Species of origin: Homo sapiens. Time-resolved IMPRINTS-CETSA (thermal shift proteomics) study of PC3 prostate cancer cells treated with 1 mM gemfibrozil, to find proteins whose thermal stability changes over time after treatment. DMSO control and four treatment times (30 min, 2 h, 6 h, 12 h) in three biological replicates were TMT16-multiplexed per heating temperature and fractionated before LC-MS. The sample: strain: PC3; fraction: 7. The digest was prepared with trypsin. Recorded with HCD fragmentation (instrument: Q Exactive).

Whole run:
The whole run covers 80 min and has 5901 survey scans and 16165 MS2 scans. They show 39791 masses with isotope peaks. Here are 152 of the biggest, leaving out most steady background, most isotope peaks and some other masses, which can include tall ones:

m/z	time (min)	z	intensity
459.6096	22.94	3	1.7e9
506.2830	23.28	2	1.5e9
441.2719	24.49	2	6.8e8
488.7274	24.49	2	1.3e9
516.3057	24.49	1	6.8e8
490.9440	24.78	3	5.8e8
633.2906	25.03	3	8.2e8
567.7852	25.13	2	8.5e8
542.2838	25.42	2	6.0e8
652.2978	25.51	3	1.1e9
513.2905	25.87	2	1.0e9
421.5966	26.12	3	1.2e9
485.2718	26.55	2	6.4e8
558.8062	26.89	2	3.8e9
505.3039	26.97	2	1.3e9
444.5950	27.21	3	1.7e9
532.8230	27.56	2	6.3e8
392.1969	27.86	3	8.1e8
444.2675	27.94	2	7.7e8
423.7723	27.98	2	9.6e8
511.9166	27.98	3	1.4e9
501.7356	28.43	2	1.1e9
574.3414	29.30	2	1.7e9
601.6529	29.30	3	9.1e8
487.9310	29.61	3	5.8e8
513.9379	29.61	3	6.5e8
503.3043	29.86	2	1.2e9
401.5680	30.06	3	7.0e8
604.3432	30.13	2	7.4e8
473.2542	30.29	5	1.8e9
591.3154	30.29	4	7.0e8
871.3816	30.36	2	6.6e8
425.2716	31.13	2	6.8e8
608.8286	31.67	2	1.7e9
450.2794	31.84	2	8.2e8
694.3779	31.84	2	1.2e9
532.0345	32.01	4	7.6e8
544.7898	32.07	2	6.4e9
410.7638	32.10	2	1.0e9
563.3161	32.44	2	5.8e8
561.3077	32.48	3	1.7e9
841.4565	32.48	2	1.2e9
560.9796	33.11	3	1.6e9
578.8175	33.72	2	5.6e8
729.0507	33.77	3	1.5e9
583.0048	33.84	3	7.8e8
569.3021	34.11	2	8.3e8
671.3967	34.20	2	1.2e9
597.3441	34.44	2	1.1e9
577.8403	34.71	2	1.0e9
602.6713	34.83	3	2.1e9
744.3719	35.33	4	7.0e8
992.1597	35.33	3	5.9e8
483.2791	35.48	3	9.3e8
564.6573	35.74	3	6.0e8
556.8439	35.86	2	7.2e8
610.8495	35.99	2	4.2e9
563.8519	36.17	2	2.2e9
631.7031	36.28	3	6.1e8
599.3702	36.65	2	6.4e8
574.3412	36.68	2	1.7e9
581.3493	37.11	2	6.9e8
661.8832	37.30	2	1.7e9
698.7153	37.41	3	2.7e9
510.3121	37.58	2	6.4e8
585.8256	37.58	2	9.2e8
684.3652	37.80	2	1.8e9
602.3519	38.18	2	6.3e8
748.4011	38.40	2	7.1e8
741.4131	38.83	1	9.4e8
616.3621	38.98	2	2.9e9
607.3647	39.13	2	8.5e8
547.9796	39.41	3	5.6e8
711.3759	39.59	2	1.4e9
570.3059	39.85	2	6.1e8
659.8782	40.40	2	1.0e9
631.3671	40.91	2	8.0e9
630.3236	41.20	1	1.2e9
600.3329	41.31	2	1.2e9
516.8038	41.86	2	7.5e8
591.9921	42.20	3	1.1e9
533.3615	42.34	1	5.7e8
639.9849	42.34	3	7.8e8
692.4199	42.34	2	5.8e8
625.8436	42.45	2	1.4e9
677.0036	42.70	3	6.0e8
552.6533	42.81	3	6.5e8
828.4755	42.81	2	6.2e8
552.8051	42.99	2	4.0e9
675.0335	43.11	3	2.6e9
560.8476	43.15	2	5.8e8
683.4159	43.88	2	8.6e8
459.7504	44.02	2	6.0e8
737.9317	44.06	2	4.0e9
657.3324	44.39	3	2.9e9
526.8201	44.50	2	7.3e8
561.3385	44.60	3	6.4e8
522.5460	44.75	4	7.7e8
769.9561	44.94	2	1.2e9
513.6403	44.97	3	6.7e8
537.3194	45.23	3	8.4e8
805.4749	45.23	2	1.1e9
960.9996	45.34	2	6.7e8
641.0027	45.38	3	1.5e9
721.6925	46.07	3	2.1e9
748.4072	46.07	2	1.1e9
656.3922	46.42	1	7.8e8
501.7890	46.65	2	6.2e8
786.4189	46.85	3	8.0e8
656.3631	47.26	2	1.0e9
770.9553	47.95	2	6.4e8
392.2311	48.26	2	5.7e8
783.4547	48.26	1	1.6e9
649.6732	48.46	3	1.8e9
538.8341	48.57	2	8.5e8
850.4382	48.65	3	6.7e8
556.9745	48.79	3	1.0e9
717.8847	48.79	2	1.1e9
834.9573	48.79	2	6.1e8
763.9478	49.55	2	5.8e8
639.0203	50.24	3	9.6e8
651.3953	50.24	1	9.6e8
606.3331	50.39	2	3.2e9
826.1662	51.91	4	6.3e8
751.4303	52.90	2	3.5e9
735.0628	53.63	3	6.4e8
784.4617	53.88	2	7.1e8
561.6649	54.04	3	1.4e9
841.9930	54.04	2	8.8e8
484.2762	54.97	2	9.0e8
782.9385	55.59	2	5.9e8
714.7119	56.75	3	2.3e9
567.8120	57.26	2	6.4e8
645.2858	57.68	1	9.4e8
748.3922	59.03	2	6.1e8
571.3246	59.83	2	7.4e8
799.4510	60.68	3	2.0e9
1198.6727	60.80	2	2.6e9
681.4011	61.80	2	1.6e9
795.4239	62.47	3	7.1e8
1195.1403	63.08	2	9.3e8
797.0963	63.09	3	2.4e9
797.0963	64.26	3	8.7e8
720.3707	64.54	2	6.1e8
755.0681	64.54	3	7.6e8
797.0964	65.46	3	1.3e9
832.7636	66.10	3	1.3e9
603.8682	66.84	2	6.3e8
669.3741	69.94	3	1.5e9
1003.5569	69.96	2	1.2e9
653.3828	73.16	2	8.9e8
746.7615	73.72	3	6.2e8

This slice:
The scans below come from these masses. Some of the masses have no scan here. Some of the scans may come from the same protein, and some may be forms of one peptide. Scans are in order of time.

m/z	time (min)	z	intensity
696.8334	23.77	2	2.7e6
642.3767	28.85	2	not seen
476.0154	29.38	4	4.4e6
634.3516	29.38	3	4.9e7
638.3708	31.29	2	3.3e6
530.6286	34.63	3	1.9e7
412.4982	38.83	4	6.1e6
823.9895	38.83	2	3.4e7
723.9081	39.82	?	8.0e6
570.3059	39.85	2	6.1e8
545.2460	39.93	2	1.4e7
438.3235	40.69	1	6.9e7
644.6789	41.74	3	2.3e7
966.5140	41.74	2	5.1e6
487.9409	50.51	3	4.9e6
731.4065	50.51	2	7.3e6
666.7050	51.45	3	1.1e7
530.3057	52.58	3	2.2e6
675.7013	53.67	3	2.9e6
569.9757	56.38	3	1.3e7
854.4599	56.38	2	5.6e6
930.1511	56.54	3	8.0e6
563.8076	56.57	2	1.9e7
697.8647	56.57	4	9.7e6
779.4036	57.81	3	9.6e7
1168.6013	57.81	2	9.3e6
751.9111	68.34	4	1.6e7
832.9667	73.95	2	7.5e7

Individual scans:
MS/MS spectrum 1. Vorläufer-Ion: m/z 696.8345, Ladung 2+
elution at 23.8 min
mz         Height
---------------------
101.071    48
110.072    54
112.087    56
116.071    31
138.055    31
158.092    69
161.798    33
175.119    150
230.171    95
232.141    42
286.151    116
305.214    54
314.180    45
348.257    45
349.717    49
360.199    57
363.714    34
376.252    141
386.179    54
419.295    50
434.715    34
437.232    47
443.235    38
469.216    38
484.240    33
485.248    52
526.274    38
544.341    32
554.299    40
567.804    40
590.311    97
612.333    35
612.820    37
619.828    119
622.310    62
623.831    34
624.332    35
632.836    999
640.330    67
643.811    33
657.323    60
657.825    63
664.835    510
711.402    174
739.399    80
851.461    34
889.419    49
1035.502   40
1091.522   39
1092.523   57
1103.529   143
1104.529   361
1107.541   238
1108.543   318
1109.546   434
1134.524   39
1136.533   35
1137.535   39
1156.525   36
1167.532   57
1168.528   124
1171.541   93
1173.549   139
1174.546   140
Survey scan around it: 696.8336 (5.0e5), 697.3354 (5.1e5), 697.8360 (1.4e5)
Marked peaks: no assignments
Interpretation: not identified

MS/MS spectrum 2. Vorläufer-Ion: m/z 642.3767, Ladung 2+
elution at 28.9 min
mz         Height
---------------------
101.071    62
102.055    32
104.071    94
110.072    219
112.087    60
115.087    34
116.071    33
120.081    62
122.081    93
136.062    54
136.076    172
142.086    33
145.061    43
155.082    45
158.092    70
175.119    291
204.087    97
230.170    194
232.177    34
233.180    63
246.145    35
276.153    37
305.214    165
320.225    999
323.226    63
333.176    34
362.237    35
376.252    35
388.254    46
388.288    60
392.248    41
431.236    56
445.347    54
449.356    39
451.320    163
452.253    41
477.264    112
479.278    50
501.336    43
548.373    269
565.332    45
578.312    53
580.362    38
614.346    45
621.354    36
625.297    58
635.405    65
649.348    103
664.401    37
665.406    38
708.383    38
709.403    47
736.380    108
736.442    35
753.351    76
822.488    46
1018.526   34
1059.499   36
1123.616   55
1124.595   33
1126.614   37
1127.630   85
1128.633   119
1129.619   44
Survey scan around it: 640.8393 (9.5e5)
Marked peaks: [(305.214, "tag ion"), (362.237, "b1"), (451.320, "y1"), (477.264, "b2"), (548.373, "y2"), (578.312, "b3"), (621.354, "a4"), (635.405, "y3"), (649.348, "b4"), (708.383, "a5"), (736.380, "b5")]
Interpretation: (tmtpro)-GDTASPK(tmtpro)
ID confidence: 99%
From: Protein disulfide-isomerase (P4HB, P07237)

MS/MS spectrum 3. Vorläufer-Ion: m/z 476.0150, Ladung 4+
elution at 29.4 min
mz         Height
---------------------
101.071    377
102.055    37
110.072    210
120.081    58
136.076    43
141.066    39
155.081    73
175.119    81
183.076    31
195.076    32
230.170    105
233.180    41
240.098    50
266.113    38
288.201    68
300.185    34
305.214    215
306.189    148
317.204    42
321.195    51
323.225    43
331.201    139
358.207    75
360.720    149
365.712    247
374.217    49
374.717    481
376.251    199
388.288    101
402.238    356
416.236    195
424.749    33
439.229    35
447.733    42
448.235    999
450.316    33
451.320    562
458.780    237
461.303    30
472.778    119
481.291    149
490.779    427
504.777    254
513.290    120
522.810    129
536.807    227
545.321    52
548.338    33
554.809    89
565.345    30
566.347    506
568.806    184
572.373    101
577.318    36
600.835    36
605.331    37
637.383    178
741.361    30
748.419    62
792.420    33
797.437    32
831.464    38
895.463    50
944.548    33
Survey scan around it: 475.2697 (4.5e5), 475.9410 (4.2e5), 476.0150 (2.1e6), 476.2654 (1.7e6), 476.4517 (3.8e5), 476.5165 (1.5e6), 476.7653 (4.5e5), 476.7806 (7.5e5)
Marked peaks: [(101.071, "immonium Q"), (102.055, "immonium E"), (305.214, "tag ion"), (331.201, "b3²⁺"), (365.712, "b4-H2O²⁺"), (374.217, "y4-H2O²⁺"), (374.717, "b4²⁺"), (439.229, "b5-H2O²⁺"), (448.235, "b5²⁺"), (451.320, "y1"), (504.777, "b6²⁺"), (548.338, "y2-H2O"), (566.347, "y2"), (568.806, "b7²⁺"), (577.318, "y7²⁺"), (637.383, "y3"), (831.464, "b5-CH4SO"), (895.463, "b5"), (944.548, "b6-CH4SO")]
Interpretation: (tmtpro)-RAESM(ox)LQQADK(tmtpro)
ID confidence: 98%
From: Plastin-3 (PLS3, P13797)

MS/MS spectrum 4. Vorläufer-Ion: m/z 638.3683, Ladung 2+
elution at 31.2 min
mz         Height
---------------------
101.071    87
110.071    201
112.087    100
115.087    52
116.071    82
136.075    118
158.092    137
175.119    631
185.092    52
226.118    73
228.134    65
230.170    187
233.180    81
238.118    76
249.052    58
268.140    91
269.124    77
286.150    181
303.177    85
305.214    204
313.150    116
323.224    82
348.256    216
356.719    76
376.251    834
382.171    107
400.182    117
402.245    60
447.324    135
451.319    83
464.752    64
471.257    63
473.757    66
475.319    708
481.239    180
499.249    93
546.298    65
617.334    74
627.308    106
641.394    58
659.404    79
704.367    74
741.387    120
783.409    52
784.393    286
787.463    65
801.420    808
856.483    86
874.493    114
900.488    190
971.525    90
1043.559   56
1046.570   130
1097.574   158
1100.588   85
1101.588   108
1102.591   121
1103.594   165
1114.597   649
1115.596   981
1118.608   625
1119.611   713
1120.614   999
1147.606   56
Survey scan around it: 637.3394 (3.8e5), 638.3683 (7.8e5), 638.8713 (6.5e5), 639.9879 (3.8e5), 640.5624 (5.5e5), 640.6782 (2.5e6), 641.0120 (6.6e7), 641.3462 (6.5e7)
Marked peaks: [(101.071, "immonium Q"), (112.087, "immonium R-NH3"), (158.092, "y1-NH3"), (175.119, "y1"), (286.150, "y2-NH3"), (303.177, "y2"), (305.214, "tag ion"), (313.150, "PSAG internal"), (348.256, "a1"), (376.251, "b1"), (400.182, "PSAGS internal"), (402.245, "y3"), (447.324, "a2"), (475.319, "b2"), (499.249, "PSAGSV internal"), (546.298, "y5"), (617.334, "y6"), (641.394, "b4-H2O"), (659.404, "b4"), (704.367, "y7"), (783.409, "y8-H2O"), (784.393, "y8-NH3"), (787.463, "b6"), (801.420, "y8"), (856.483, "b7-H2O"), (874.493, "b7"), (900.488, "y9")]
Interpretation: (tmtpro)-AVPSAGSVQR
ID confidence: 99%
From: Protein scribble homolog (SCRIB, Q14160)

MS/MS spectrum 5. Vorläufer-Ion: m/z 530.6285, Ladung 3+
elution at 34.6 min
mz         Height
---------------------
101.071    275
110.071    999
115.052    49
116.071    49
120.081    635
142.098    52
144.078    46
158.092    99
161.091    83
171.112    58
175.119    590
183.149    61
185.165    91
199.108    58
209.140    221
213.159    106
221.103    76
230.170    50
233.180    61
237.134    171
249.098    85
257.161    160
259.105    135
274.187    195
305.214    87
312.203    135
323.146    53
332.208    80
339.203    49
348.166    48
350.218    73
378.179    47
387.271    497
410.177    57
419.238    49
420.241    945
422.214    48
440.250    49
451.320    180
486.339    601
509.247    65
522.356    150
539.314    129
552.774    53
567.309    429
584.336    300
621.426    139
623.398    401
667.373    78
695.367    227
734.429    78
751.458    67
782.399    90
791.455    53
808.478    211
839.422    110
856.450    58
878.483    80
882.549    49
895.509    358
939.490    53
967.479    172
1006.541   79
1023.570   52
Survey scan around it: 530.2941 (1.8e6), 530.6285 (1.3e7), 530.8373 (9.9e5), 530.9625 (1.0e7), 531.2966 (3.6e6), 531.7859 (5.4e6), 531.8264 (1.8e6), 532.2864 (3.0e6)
Marked peaks: [(101.071, "immonium Q"), (110.071, "immonium H"), (120.081, "immonium F"), (158.092, "y1-NH3"), (175.119, "y1"), (185.165, "VI-CO internal"), (209.140, "HV-CO internal"), (213.159, "VI internal"), (237.134, "HV internal"), (257.161, "y2-NH3"), (274.187, "y2"), (305.214, "tag ion"), (312.203, "y5²⁺"), (323.146, "GQH internal"), (350.218, "HVI internal"), (387.271, "y3"), (410.177, "SGQH internal"), (420.241, "b1"), (422.214, "GQHV internal"), (486.339, "y4"), (539.314, "a2"), (552.774, "b7²⁺"), (567.309, "b2"), (623.398, "y5"), (667.373, "a3"), (695.367, "b3"), (734.429, "y6-NH3"), (751.458, "y6"), (782.399, "b4"), (791.455, "y7-NH3"), (808.478, "y7"), (839.422, "b5"), (878.483, "y8-NH3"), (895.509, "y8"), (939.490, "a6"), (967.479, "b6"), (1006.541, "y9-NH3"), (1023.570, "y9")]
Interpretation: (tmtpro)-DFQSGQHVIVR
ID confidence: 99%
From: Vesicle-fusing ATPase (NSF, P46459)

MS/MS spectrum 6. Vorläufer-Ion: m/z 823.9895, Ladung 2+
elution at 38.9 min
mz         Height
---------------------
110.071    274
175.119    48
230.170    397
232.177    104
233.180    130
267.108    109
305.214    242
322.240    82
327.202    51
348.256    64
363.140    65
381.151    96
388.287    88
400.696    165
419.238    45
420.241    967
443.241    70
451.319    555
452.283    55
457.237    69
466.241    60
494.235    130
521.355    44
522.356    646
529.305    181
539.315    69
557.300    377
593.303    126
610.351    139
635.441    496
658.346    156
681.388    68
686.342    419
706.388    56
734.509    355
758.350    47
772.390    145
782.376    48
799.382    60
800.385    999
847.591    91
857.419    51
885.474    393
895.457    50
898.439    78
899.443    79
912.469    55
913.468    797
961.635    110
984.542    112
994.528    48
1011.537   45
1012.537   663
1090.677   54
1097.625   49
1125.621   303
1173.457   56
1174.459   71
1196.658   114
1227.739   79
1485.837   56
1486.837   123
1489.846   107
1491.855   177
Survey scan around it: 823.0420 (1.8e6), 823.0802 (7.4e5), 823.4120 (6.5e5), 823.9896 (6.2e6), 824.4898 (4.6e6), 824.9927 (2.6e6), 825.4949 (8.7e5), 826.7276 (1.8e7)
Marked peaks: [(110.071, "immonium H"), (267.108, "HE internal"), (305.214, "tag ion"), (327.202, "NIV internal"), (363.140, "HEN-H2O internal"), (381.151, "HEN internal"), (400.696, "b4²⁺"), (420.241, "b1"), (451.319, "y1"), (457.237, "b5²⁺"), (494.235, "HENI internal"), (522.356, "y2"), (529.305, "a2"), (557.300, "b2"), (635.441, "y3"), (658.346, "a3"), (686.342, "b3"), (734.509, "y4"), (772.390, "a4"), (782.376, "b4-H2O"), (800.385, "b4"), (847.591, "y5"), (885.474, "a5"), (895.457, "b5-H2O"), (913.468, "b5"), (961.635, "y6"), (984.542, "a6"), (994.528, "b6-H2O"), (1012.537, "b6"), (1090.677, "y7"), (1097.625, "a7"), (1125.621, "b7"), (1196.658, "b8"), (1227.739, "y8")]
Interpretation: (tmtpro)-DHENIVIAK(tmtpro)
ID confidence: 99%
From: Protein disulfide-isomerase (P4HB, P07237)

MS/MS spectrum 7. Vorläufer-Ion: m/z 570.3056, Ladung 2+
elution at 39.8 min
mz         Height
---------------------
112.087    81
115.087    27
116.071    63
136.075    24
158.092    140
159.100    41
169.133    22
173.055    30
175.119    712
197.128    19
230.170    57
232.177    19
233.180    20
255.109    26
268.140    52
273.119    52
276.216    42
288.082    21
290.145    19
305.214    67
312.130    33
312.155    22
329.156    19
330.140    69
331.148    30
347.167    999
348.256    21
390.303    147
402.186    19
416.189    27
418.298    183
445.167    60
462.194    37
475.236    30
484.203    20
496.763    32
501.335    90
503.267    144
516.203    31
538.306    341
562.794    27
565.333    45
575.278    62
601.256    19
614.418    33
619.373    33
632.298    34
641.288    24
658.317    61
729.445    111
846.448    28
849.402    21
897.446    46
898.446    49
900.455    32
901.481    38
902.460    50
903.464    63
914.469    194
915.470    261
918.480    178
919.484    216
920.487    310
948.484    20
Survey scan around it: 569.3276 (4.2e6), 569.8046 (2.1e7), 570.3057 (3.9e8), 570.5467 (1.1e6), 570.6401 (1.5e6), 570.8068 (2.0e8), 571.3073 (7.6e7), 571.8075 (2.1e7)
Marked peaks: [(112.087, "immonium R-NH3"), (158.092, "y1-NH3"), (173.055, "DG internal"), (175.119, "y1"), (273.119, "y2-NH3"), (288.082, "DGD internal"), (290.145, "y2"), (305.214, "tag ion"), (329.156, "y3-H2O"), (330.140, "y3-NH3"), (347.167, "y3"), (390.303, "a1"), (418.298, "b1"), (445.167, "y4-NH3"), (462.194, "y4"), (501.335, "b2-CH4SO"), (538.306, "p-CH4SO²⁺"), (565.333, "b2"), (575.278, "y5"), (614.418, "b3-CH4SO"), (658.317, "y6-CH4SO"), (729.445, "b4-CH4SO")]
Interpretation: (tmtpro)-LM(ox)LDGDR
ID confidence: 99%
From: Plastin-3 (PLS3, P13797)

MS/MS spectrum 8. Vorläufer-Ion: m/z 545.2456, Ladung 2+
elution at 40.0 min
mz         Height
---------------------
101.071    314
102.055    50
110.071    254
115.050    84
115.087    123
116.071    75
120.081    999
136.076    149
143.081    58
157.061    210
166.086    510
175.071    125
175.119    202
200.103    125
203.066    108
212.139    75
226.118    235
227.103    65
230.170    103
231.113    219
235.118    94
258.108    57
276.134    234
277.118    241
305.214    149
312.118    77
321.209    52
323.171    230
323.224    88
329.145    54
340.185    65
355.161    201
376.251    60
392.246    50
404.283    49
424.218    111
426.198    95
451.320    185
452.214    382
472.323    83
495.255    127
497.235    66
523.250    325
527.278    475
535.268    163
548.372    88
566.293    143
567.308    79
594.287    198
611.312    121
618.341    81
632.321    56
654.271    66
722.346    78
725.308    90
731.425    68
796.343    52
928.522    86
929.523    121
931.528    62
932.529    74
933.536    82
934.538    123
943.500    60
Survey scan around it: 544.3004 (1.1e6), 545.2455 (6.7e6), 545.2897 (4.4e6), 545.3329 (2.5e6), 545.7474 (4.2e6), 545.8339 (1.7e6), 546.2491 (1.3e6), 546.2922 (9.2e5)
Marked peaks: no assignments
Interpretation: unassigned

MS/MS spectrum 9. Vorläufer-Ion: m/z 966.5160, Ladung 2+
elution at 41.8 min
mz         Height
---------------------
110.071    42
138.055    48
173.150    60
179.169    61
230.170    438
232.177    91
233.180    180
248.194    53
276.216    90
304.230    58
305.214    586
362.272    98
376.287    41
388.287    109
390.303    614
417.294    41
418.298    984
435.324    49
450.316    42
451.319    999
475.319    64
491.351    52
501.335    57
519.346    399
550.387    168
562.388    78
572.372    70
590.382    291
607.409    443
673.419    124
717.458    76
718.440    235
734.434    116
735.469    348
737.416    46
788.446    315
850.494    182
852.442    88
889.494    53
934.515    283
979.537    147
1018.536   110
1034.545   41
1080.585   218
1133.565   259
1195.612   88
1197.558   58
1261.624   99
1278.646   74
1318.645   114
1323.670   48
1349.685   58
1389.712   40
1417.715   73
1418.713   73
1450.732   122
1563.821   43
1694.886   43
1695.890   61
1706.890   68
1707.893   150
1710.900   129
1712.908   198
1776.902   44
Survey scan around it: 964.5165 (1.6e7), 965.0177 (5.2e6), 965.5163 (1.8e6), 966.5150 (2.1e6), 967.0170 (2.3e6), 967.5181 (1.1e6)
Marked peaks: [(305.214, "tag ion"), (390.303, "a1"), (418.298, "b1"), (451.319, "y1"), (491.351, "a2"), (501.335, "b2-H2O"), (519.346, "b2"), (550.387, "y2"), (562.388, "a3"), (572.372, "b3-H2O"), (590.382, "b3"), (607.409, "y3"), (673.419, "b4-CH4SO"), (717.458, "y4-H2O"), (718.440, "y4-NH3"), (735.469, "y4"), (737.416, "b4"), (788.446, "b5-CH4SO"), (850.494, "y5"), (852.442, "b5"), (889.494, "b6-CH4SO"), (934.515, "p-CH4SO²⁺"), (979.537, "y6"), (1018.536, "b7-CH4SO"), (1080.585, "y7"), (1133.565, "b8-CH4SO"), (1195.612, "y8"), (1197.558, "b8"), (1261.624, "b9-CH4SO"), (1278.646, "y9-CH4SO"), (1318.645, "b10-CH4SO"), (1349.685, "y10-CH4SO"), (1417.715, "b11-CH4SO"), (1418.713, "b11-CH4SO 13C"), (1450.732, "y11-CH4SO")]
Interpretation: (tmtpro)-ITAM(ox)DTEDQGVK(tmtpro)
ID confidence: 99%
From: Ran-binding protein 3 (RANBP3, Q9H6Z4)

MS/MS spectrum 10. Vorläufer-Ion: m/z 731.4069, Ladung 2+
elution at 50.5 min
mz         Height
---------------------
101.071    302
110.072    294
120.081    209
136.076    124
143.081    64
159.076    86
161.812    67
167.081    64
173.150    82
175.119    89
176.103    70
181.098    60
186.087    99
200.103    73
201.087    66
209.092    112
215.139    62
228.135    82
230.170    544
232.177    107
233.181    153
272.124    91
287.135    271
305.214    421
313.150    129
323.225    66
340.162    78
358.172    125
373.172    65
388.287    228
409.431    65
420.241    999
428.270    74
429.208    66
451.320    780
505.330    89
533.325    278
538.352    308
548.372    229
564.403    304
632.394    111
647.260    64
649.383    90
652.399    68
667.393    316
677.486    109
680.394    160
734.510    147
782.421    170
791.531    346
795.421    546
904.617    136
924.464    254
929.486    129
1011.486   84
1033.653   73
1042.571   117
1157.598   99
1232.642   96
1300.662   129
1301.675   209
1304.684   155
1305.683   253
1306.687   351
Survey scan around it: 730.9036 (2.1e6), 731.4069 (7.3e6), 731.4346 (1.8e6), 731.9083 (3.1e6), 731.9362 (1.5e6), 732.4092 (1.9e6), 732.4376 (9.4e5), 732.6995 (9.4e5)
Marked peaks: [(120.081, "immonium F"), (305.214, "tag ion"), (420.241, "b1"), (451.320, "y1"), (505.330, "a2"), (533.325, "b2"), (538.352, "y2"), (649.383, "y3-H2O"), (652.399, "a3"), (667.393, "y3"), (680.394, "b3"), (782.421, "y4"), (795.421, "b4"), (924.464, "b5"), (929.486, "y5"), (1011.486, "b6"), (1042.571, "y6")]
Interpretation: (tmtpro)-DIFDESK(tmtpro)
ID confidence: 99%
From: Serpin B7 (SERPINB7, O75635)

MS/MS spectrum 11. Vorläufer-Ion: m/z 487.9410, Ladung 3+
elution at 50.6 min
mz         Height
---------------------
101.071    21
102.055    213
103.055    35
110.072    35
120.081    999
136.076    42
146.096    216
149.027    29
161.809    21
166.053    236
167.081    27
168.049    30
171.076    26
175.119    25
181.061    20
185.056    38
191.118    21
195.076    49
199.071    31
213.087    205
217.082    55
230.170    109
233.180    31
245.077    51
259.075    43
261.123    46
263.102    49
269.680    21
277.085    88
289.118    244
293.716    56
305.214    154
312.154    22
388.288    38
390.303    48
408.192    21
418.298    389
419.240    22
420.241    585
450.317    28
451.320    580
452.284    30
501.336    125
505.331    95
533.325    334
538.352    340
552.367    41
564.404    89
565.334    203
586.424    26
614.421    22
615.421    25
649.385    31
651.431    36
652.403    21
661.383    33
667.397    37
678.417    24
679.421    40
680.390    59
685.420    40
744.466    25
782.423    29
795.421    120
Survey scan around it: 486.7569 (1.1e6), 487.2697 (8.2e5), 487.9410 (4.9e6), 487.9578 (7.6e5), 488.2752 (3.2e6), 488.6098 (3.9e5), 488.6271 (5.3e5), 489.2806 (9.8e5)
The same neutral mass as scan 10, in a different charge state and at about the same time. The peaks in common include that scan's b1, b2, b3, b4, y1, y2, y3 and y4.
Marked peaks: [(102.055, "immonium E"), (120.081, "immonium F"), (199.071, "ES-H2O internal"), (217.082, "ES internal"), (245.077, "DE internal"), (263.102, "FD internal"), (269.680, "y2²⁺"), (305.214, "tag ion"), (420.241, "b1"), (451.320, "y1"), (505.331, "a2"), (533.325, "b2"), (538.352, "y2"), (649.385, "y3-H2O"), (652.403, "a3"), (667.397, "y3"), (680.390, "b3"), (782.423, "y4"), (795.421, "b4")]
Interpretation: (tmtpro)-DIFDESK(tmtpro)
ID confidence: 99%
From: Serpin B7 (SERPINB7, O75635)

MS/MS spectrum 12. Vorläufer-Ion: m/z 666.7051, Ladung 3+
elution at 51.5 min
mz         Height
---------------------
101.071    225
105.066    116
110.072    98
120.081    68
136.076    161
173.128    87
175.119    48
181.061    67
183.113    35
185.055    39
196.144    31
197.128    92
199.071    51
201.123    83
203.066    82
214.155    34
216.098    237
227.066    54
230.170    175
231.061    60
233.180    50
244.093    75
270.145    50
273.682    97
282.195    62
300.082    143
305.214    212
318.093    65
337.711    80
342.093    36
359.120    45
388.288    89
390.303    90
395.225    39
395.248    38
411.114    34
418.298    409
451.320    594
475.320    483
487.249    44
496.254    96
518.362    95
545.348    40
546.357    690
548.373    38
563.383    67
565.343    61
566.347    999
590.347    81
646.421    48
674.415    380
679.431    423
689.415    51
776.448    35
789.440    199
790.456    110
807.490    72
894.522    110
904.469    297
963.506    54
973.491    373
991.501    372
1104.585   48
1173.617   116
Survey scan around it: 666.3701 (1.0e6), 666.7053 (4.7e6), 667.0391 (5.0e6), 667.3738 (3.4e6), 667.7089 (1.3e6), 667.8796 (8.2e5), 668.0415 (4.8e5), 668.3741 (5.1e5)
Marked peaks: [(101.071, "immonium Q"), (173.128, "SL-CO internal"), (183.113, "SL-H2O internal"), (185.055, "DS-H2O internal"), (201.123, "SL internal"), (203.066, "DS internal"), (216.098, "SQ internal"), (231.061, "DD internal"), (244.093, "QD internal"), (300.082, "DDS-H2O internal"), (305.214, "tag ion"), (318.093, "DDS internal"), (359.120, "QDD internal"), (390.303, "a1"), (418.298, "b1"), (451.320, "y1"), (475.320, "b2"), (518.362, "a3"), (546.357, "b3"), (566.347, "y2"), (646.421, "a4"), (674.415, "b4"), (679.431, "y3"), (789.440, "b5"), (790.456, "y4-NH3"), (807.490, "y4"), (894.522, "y5"), (904.469, "b6"), (963.506, "a7"), (973.491, "b7-H2O"), (991.501, "b7"), (1104.585, "b8"), (1173.617, "b9-H2O")]
Interpretation: (tmtpro)-LGAQDDSLSQIDK(tmtpro)
ID confidence: 99%
From: Serpin B7 (SERPINB7, O75635)

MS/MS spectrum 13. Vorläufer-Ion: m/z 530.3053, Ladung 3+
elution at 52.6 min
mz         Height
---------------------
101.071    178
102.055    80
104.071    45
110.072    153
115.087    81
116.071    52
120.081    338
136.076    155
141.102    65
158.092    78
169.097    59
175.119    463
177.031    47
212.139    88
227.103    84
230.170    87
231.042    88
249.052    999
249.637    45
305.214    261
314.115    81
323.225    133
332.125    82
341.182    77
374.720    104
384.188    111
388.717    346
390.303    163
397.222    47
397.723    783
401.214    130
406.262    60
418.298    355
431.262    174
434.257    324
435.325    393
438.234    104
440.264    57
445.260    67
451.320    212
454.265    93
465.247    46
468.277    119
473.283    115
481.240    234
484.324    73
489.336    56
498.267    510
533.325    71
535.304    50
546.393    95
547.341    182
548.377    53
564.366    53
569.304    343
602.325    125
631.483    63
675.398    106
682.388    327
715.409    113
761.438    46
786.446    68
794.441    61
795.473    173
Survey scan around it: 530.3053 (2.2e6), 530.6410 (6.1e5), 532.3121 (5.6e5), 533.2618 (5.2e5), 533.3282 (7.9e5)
Marked peaks: [(101.071, "immonium Q"), (102.055, "immonium E"), (158.092, "y1-NH3"), (175.119, "y1"), (305.214, "tag ion"), (406.262, "a1"), (434.257, "b1"), (473.283, "y4"), (547.341, "b2"), (602.325, "y5"), (675.398, "b3"), (715.409, "y6"), (786.446, "y7")]
Interpretation: (tmtpro)-ELQQALEGQLR
ID confidence: 99%
From: Differentially expressed in FDCP 6 homolog (DEF6, Q9H4E7)

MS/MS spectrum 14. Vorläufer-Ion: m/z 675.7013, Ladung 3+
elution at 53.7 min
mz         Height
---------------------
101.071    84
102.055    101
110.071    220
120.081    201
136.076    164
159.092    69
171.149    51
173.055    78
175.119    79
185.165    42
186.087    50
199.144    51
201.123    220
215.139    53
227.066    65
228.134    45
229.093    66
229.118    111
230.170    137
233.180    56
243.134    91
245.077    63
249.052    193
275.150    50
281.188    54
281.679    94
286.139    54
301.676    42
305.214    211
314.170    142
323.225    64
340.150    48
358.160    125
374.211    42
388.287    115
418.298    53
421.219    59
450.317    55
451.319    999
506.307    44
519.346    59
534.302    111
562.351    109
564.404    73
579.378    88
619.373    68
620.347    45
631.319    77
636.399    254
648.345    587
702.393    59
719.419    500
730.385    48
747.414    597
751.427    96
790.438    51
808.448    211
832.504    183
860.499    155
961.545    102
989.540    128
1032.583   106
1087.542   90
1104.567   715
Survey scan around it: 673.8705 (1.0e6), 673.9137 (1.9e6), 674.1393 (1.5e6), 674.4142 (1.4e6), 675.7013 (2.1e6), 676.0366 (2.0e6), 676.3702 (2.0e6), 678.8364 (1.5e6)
Marked peaks: [(101.071, "immonium Q"), (102.055, "immonium E"), (136.076, "immonium Y"), (173.055, "GD internal"), (186.087, "GQ internal"), (201.123, "DL-CO internal"), (215.139, "TL internal"), (227.066, "ED-H2O internal"), (228.134, "LN internal"), (229.118, "DL internal"), (243.134, "LE internal"), (245.077, "ED internal"), (281.679, "y2-NH3²⁺"), (286.139, "DLG internal"), (305.214, "tag ion"), (340.150, "LED-H2O internal"), (358.160, "LED internal"), (374.211, "b6²⁺"), (421.219, "b3"), (451.319, "y1"), (506.307, "a4"), (534.302, "b4"), (562.351, "y2-NH3"), (579.378, "y2"), (619.373, "y3-NH3"), (620.347, "a5"), (631.319, "b5-NH3"), (636.399, "y3"), (648.345, "b5"), (719.419, "a6"), (730.385, "b6-NH3"), (747.414, "b6"), (751.427, "y4"), (790.438, "y5-H2O"), (808.448, "y5"), (832.504, "a7"), (860.499, "b7"), (961.545, "a8"), (989.540, "b8"), (1087.542, "b9-NH3"), (1104.567, "b9")]
Interpretation: RYTLNVLEDLGDGQK(tmtpro)
ID confidence: 99%
From: Plastin-3 (PLS3, P13797)

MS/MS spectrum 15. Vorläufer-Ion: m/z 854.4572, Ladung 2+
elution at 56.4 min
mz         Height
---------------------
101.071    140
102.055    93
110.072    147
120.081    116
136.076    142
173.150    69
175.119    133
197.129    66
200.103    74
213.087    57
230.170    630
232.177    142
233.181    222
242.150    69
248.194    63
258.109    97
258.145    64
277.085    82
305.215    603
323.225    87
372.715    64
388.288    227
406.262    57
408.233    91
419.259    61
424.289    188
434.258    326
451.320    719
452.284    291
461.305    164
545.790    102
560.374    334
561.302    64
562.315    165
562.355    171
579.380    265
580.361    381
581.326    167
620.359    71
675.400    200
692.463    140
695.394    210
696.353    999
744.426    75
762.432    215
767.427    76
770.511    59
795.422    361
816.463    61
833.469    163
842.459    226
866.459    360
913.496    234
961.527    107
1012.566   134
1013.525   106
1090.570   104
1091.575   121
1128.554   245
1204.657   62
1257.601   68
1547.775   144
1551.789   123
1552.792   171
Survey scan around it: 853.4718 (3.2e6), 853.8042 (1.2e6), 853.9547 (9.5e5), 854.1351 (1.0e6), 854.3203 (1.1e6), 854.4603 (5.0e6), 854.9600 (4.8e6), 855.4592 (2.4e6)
Marked peaks: [(102.055, "immonium E"), (120.081, "immonium F"), (305.215, "tag ion"), (424.289, "a1"), (451.320, "y1"), (452.284, "b1"), (562.355, "y2-H2O"), (580.361, "y2"), (581.326, "b2"), (695.394, "y3"), (696.353, "b3"), (767.427, "a4"), (795.422, "b4"), (842.459, "y4"), (866.459, "b5"), (913.496, "y5"), (1012.566, "y6"), (1013.525, "b6"), (1128.554, "b7"), (1257.601, "b8")]
Interpretation: (tmtpro)-FEDVAFDEK(tmtpro)
ID confidence: 99%
From: Protein disulfide-isomerase (P4HB, P07237)

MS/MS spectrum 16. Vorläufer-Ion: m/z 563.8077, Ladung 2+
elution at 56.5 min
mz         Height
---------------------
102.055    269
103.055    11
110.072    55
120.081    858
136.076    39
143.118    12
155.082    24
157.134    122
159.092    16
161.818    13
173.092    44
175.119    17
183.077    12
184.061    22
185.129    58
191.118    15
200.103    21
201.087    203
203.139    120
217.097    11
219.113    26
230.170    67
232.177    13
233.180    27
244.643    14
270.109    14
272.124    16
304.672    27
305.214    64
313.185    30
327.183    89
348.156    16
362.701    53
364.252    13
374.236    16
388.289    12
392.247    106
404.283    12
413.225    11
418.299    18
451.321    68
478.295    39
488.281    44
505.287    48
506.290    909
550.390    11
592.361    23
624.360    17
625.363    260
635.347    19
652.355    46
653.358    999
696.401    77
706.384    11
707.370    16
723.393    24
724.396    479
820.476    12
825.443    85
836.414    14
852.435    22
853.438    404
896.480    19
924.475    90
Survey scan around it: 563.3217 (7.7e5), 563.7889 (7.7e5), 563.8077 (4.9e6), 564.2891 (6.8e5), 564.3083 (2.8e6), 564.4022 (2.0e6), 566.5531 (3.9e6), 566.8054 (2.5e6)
Marked peaks: [(102.055, "immonium E"), (120.081, "immonium F"), (173.092, "AE-CO internal"), (183.077, "AE-H2O internal"), (185.129, "y2-H2O"), (191.118, "FA-CO internal"), (201.087, "AE internal"), (203.139, "y2"), (219.113, "FA internal"), (272.124, "AEA internal"), (305.214, "tag ion"), (348.156, "FAE internal"), (364.252, "a1"), (392.247, "b1"), (478.295, "a2"), (488.281, "b2-H2O"), (506.290, "b2"), (625.363, "a3"), (635.347, "b3-H2O"), (653.358, "b3"), (696.401, "a4"), (706.384, "b4-H2O"), (707.370, "b4-NH3"), (724.396, "b4"), (825.443, "a5"), (836.414, "b5-NH3"), (853.438, "b5"), (896.480, "a6"), (924.475, "b6")]
Interpretation: (tmtpro)-SNFAEALA
ID confidence: 99%
From: Protein disulfide-isomerase (P4HB, P07237)

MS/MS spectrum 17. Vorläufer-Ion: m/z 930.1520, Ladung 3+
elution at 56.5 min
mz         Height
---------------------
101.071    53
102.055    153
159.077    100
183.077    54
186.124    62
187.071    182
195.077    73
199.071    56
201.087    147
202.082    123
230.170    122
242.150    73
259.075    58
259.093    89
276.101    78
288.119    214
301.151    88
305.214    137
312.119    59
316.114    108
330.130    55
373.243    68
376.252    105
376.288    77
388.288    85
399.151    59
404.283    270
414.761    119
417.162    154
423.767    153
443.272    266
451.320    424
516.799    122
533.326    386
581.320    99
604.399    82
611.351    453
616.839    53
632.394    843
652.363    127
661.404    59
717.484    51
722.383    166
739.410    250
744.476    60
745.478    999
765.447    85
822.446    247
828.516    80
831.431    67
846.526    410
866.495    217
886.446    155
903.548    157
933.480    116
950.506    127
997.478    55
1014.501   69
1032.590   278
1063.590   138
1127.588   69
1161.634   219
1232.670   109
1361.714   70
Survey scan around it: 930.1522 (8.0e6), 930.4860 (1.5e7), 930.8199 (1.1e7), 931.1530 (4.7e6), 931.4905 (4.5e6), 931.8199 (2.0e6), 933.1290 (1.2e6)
Marked peaks: [(101.071, "immonium Q"), (102.055, "immonium E"), (159.077, "TG internal"), (183.077, "EA-H2O internal"), (187.071, "GE internal"), (201.087, "EA internal"), (202.082, "SN internal"), (242.150, "LQ internal"), (259.093, "EE internal"), (276.101, "QM(ox) internal"), (288.119, "TGE internal"), (301.151, "SNV internal"), (305.214, "tag ion"), (312.119, "EEA-H2O internal"), (316.114, "GEE internal"), (330.130, "EEA internal"), (376.288, "a1"), (404.283, "b1"), (417.162, "TGEE internal"), (451.320, "y1"), (533.326, "b2"), (604.399, "a3"), (611.351, "y2"), (632.394, "b3"), (717.484, "a4"), (722.383, "y3-NH3"), (739.410, "y3"), (745.478, "b4"), (822.446, "y4-CH4SO"), (828.516, "b5-H2O"), (846.526, "b5"), (886.446, "y4"), (903.548, "b6"), (950.506, "y5-CH4SO"), (997.478, "y5-NH3"), (1014.501, "y5"), (1032.590, "b7"), (1063.590, "y6-CH4SO"), (1127.588, "y6"), (1161.634, "b8"), (1232.670, "b9"), (1361.714, "b10")]
Interpretation: (tmtpro)-VEVITGEEAESNVLQM(ox)QC(cam)K(tmtpro)
ID confidence: 99%
From: Ran-binding protein 3 (RANBP3, Q9H6Z4)

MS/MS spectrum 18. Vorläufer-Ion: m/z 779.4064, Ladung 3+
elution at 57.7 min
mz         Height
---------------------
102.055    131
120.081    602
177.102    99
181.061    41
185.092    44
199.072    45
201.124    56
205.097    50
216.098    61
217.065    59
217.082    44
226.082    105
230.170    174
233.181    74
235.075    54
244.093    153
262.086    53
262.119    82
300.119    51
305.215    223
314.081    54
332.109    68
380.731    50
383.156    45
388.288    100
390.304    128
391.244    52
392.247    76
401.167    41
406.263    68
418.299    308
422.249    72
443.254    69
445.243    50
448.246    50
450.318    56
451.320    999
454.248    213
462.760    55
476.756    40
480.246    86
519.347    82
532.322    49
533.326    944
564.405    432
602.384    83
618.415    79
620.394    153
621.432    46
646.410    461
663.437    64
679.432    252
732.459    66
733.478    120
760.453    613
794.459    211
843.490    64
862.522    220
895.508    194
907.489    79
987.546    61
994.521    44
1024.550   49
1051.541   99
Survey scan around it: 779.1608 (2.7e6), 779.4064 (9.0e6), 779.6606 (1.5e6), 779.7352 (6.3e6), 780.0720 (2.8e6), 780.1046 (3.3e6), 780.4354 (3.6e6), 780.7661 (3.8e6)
Marked peaks: [(102.055, "immonium E"), (120.081, "immonium F"), (177.102, "GF-CO internal"), (199.072, "TD-H2O internal"), (205.097, "GF internal"), (216.098, "NE-CO internal"), (217.065, "M(ox)S-H2O internal"), (217.082, "TD internal"), (226.082, "NE-H2O internal"), (235.075, "M(ox)S internal"), (244.093, "NE internal"), (262.086, "NM(ox) internal"), (262.119, "FN internal"), (305.215, "tag ion"), (332.109, "TDD internal"), (390.304, "a1"), (418.299, "b1"), (451.320, "y1"), (533.326, "b2"), (564.405, "y2"), (618.415, "a3"), (646.410, "b3"), (679.432, "y3"), (732.459, "a4"), (760.453, "b4"), (794.459, "y4"), (843.490, "b5-CH4SO"), (895.508, "y5"), (907.489, "b5"), (987.546, "b7-CH4SO"), (994.521, "b6"), (1024.550, "y6"), (1051.541, "b7")]
Interpretation: (tmtpro)-IDINM(ox)SGFNETDDLK(tmtpro)
ID confidence: 90%
From: Plastin-3 (PLS3, P13797)

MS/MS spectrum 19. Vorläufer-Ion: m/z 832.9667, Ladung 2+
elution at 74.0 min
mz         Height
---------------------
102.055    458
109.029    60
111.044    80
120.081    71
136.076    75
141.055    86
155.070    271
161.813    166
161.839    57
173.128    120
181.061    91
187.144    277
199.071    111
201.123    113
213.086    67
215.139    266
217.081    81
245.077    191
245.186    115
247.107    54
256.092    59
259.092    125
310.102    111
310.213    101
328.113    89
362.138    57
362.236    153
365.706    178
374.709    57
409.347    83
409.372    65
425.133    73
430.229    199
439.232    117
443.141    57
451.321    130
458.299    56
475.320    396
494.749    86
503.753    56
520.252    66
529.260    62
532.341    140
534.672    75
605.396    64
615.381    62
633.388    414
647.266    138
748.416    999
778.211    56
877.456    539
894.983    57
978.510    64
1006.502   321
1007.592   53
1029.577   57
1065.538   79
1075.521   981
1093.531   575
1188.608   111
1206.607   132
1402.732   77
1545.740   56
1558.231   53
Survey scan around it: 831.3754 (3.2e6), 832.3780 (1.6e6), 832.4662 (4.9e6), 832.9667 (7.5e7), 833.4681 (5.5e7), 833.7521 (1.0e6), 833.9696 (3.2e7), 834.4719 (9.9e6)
Marked peaks: [(102.055, "immonium E"), (173.128, "SI-CO internal"), (187.144, "LT-CO internal"), (199.071, "TD-H2O internal"), (201.123, "SI internal"), (215.139, "LT internal"), (217.081, "TD internal"), (245.077, "DE internal"), (245.186, "y2"), (259.092, "EE internal"), (362.236, "b1"), (475.320, "b2"), (532.341, "b3"), (605.396, "a4"), (615.381, "b4-H2O"), (633.388, "b4"), (748.416, "b5"), (877.456, "b6"), (978.510, "a7"), (1006.502, "b7"), (1065.538, "a8"), (1075.521, "b8-H2O"), (1093.531, "b8"), (1188.608, "b9-H2O"), (1206.607, "b9"), (1402.732, "b11-H2O")]
Interpretation: (tmtpro)-GLGTDEESILTLL
ID confidence: 99%
From: Annexin A5 (ANXA5, P08758)

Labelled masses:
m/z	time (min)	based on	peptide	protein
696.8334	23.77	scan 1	unassigned	-
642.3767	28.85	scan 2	(tmtpro)-GDTASPK(tmtpro)	P4HB
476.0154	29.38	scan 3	(tmtpro)-RAESM(ox)LQQADK(tmtpro)	PLS3
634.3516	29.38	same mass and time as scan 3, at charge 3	(tmtpro)-RAESM(ox)LQQADK(tmtpro)	PLS3
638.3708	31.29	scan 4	(tmtpro)-AVPSAGSVQR	SCRIB
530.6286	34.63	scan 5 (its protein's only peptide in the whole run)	(tmtpro)-DFQSGQHVIVR	NSF (rests on one peptide)
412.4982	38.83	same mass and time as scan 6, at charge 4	(tmtpro)-DHENIVIAK(tmtpro)	P4HB
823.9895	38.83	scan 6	(tmtpro)-DHENIVIAK(tmtpro)	P4HB
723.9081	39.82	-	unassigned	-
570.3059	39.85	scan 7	(tmtpro)-LM(ox)LDGDR	PLS3
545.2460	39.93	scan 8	unassigned	-
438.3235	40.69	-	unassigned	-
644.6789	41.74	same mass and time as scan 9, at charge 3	(tmtpro)-ITAM(ox)DTEDQGVK(tmtpro)	RANBP3
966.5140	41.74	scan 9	(tmtpro)-ITAM(ox)DTEDQGVK(tmtpro)	RANBP3
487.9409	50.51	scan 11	(tmtpro)-DIFDESK(tmtpro)	SERPINB7
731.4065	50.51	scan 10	(tmtpro)-DIFDESK(tmtpro)	SERPINB7
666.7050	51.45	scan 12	(tmtpro)-LGAQDDSLSQIDK(tmtpro)	SERPINB7
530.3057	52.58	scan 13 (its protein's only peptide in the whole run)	(tmtpro)-ELQQALEGQLR	DEF6 (rests on one peptide)
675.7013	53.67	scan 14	RYTLNVLEDLGDGQK(tmtpro)	PLS3
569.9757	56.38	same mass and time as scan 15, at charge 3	(tmtpro)-FEDVAFDEK(tmtpro)	P4HB
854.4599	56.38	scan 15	(tmtpro)-FEDVAFDEK(tmtpro)	P4HB
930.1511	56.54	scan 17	(tmtpro)-VEVITGEEAESNVLQM(ox)QC(cam)K(tmtpro)	RANBP3
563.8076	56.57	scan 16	(tmtpro)-SNFAEALA	P4HB
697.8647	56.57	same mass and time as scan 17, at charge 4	(tmtpro)-VEVITGEEAESNVLQM(ox)QC(cam)K(tmtpro)	RANBP3
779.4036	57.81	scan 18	(tmtpro)-IDINM(ox)SGFNETDDLK(tmtpro)	PLS3
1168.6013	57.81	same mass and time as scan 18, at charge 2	(tmtpro)-IDINM(ox)SGFNETDDLK(tmtpro)	PLS3
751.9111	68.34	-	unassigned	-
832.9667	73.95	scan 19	(tmtpro)-GLGTDEESILTLL	ANXA5

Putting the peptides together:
- Scans 2, 6, 15 and 16: 4 peptides of Protein disulfide-isomerase (P4HB, P07237). These scans cover residues 32-39, 108-114, 377-385 and 416-424 of its 508 residues.
- Scans 3, 7, 14 and 18: 4 peptides of Plastin-3 (PLS3, P13797). These scans cover residues 60-66, 321-346 and 504-518 of its 630 residues.
- Scans 9 and 17: 2 peptides of Ran-binding protein 3 (RANBP3, Q9H6Z4). These scans cover residues 389-407 and 475-486 of its 567 residues.
- Scans 10, 11 and 12: 2 peptides of Serpin B7 (SERPINB7, O75635). These scans cover residues 44-56 and 298-304 of its 380 residues.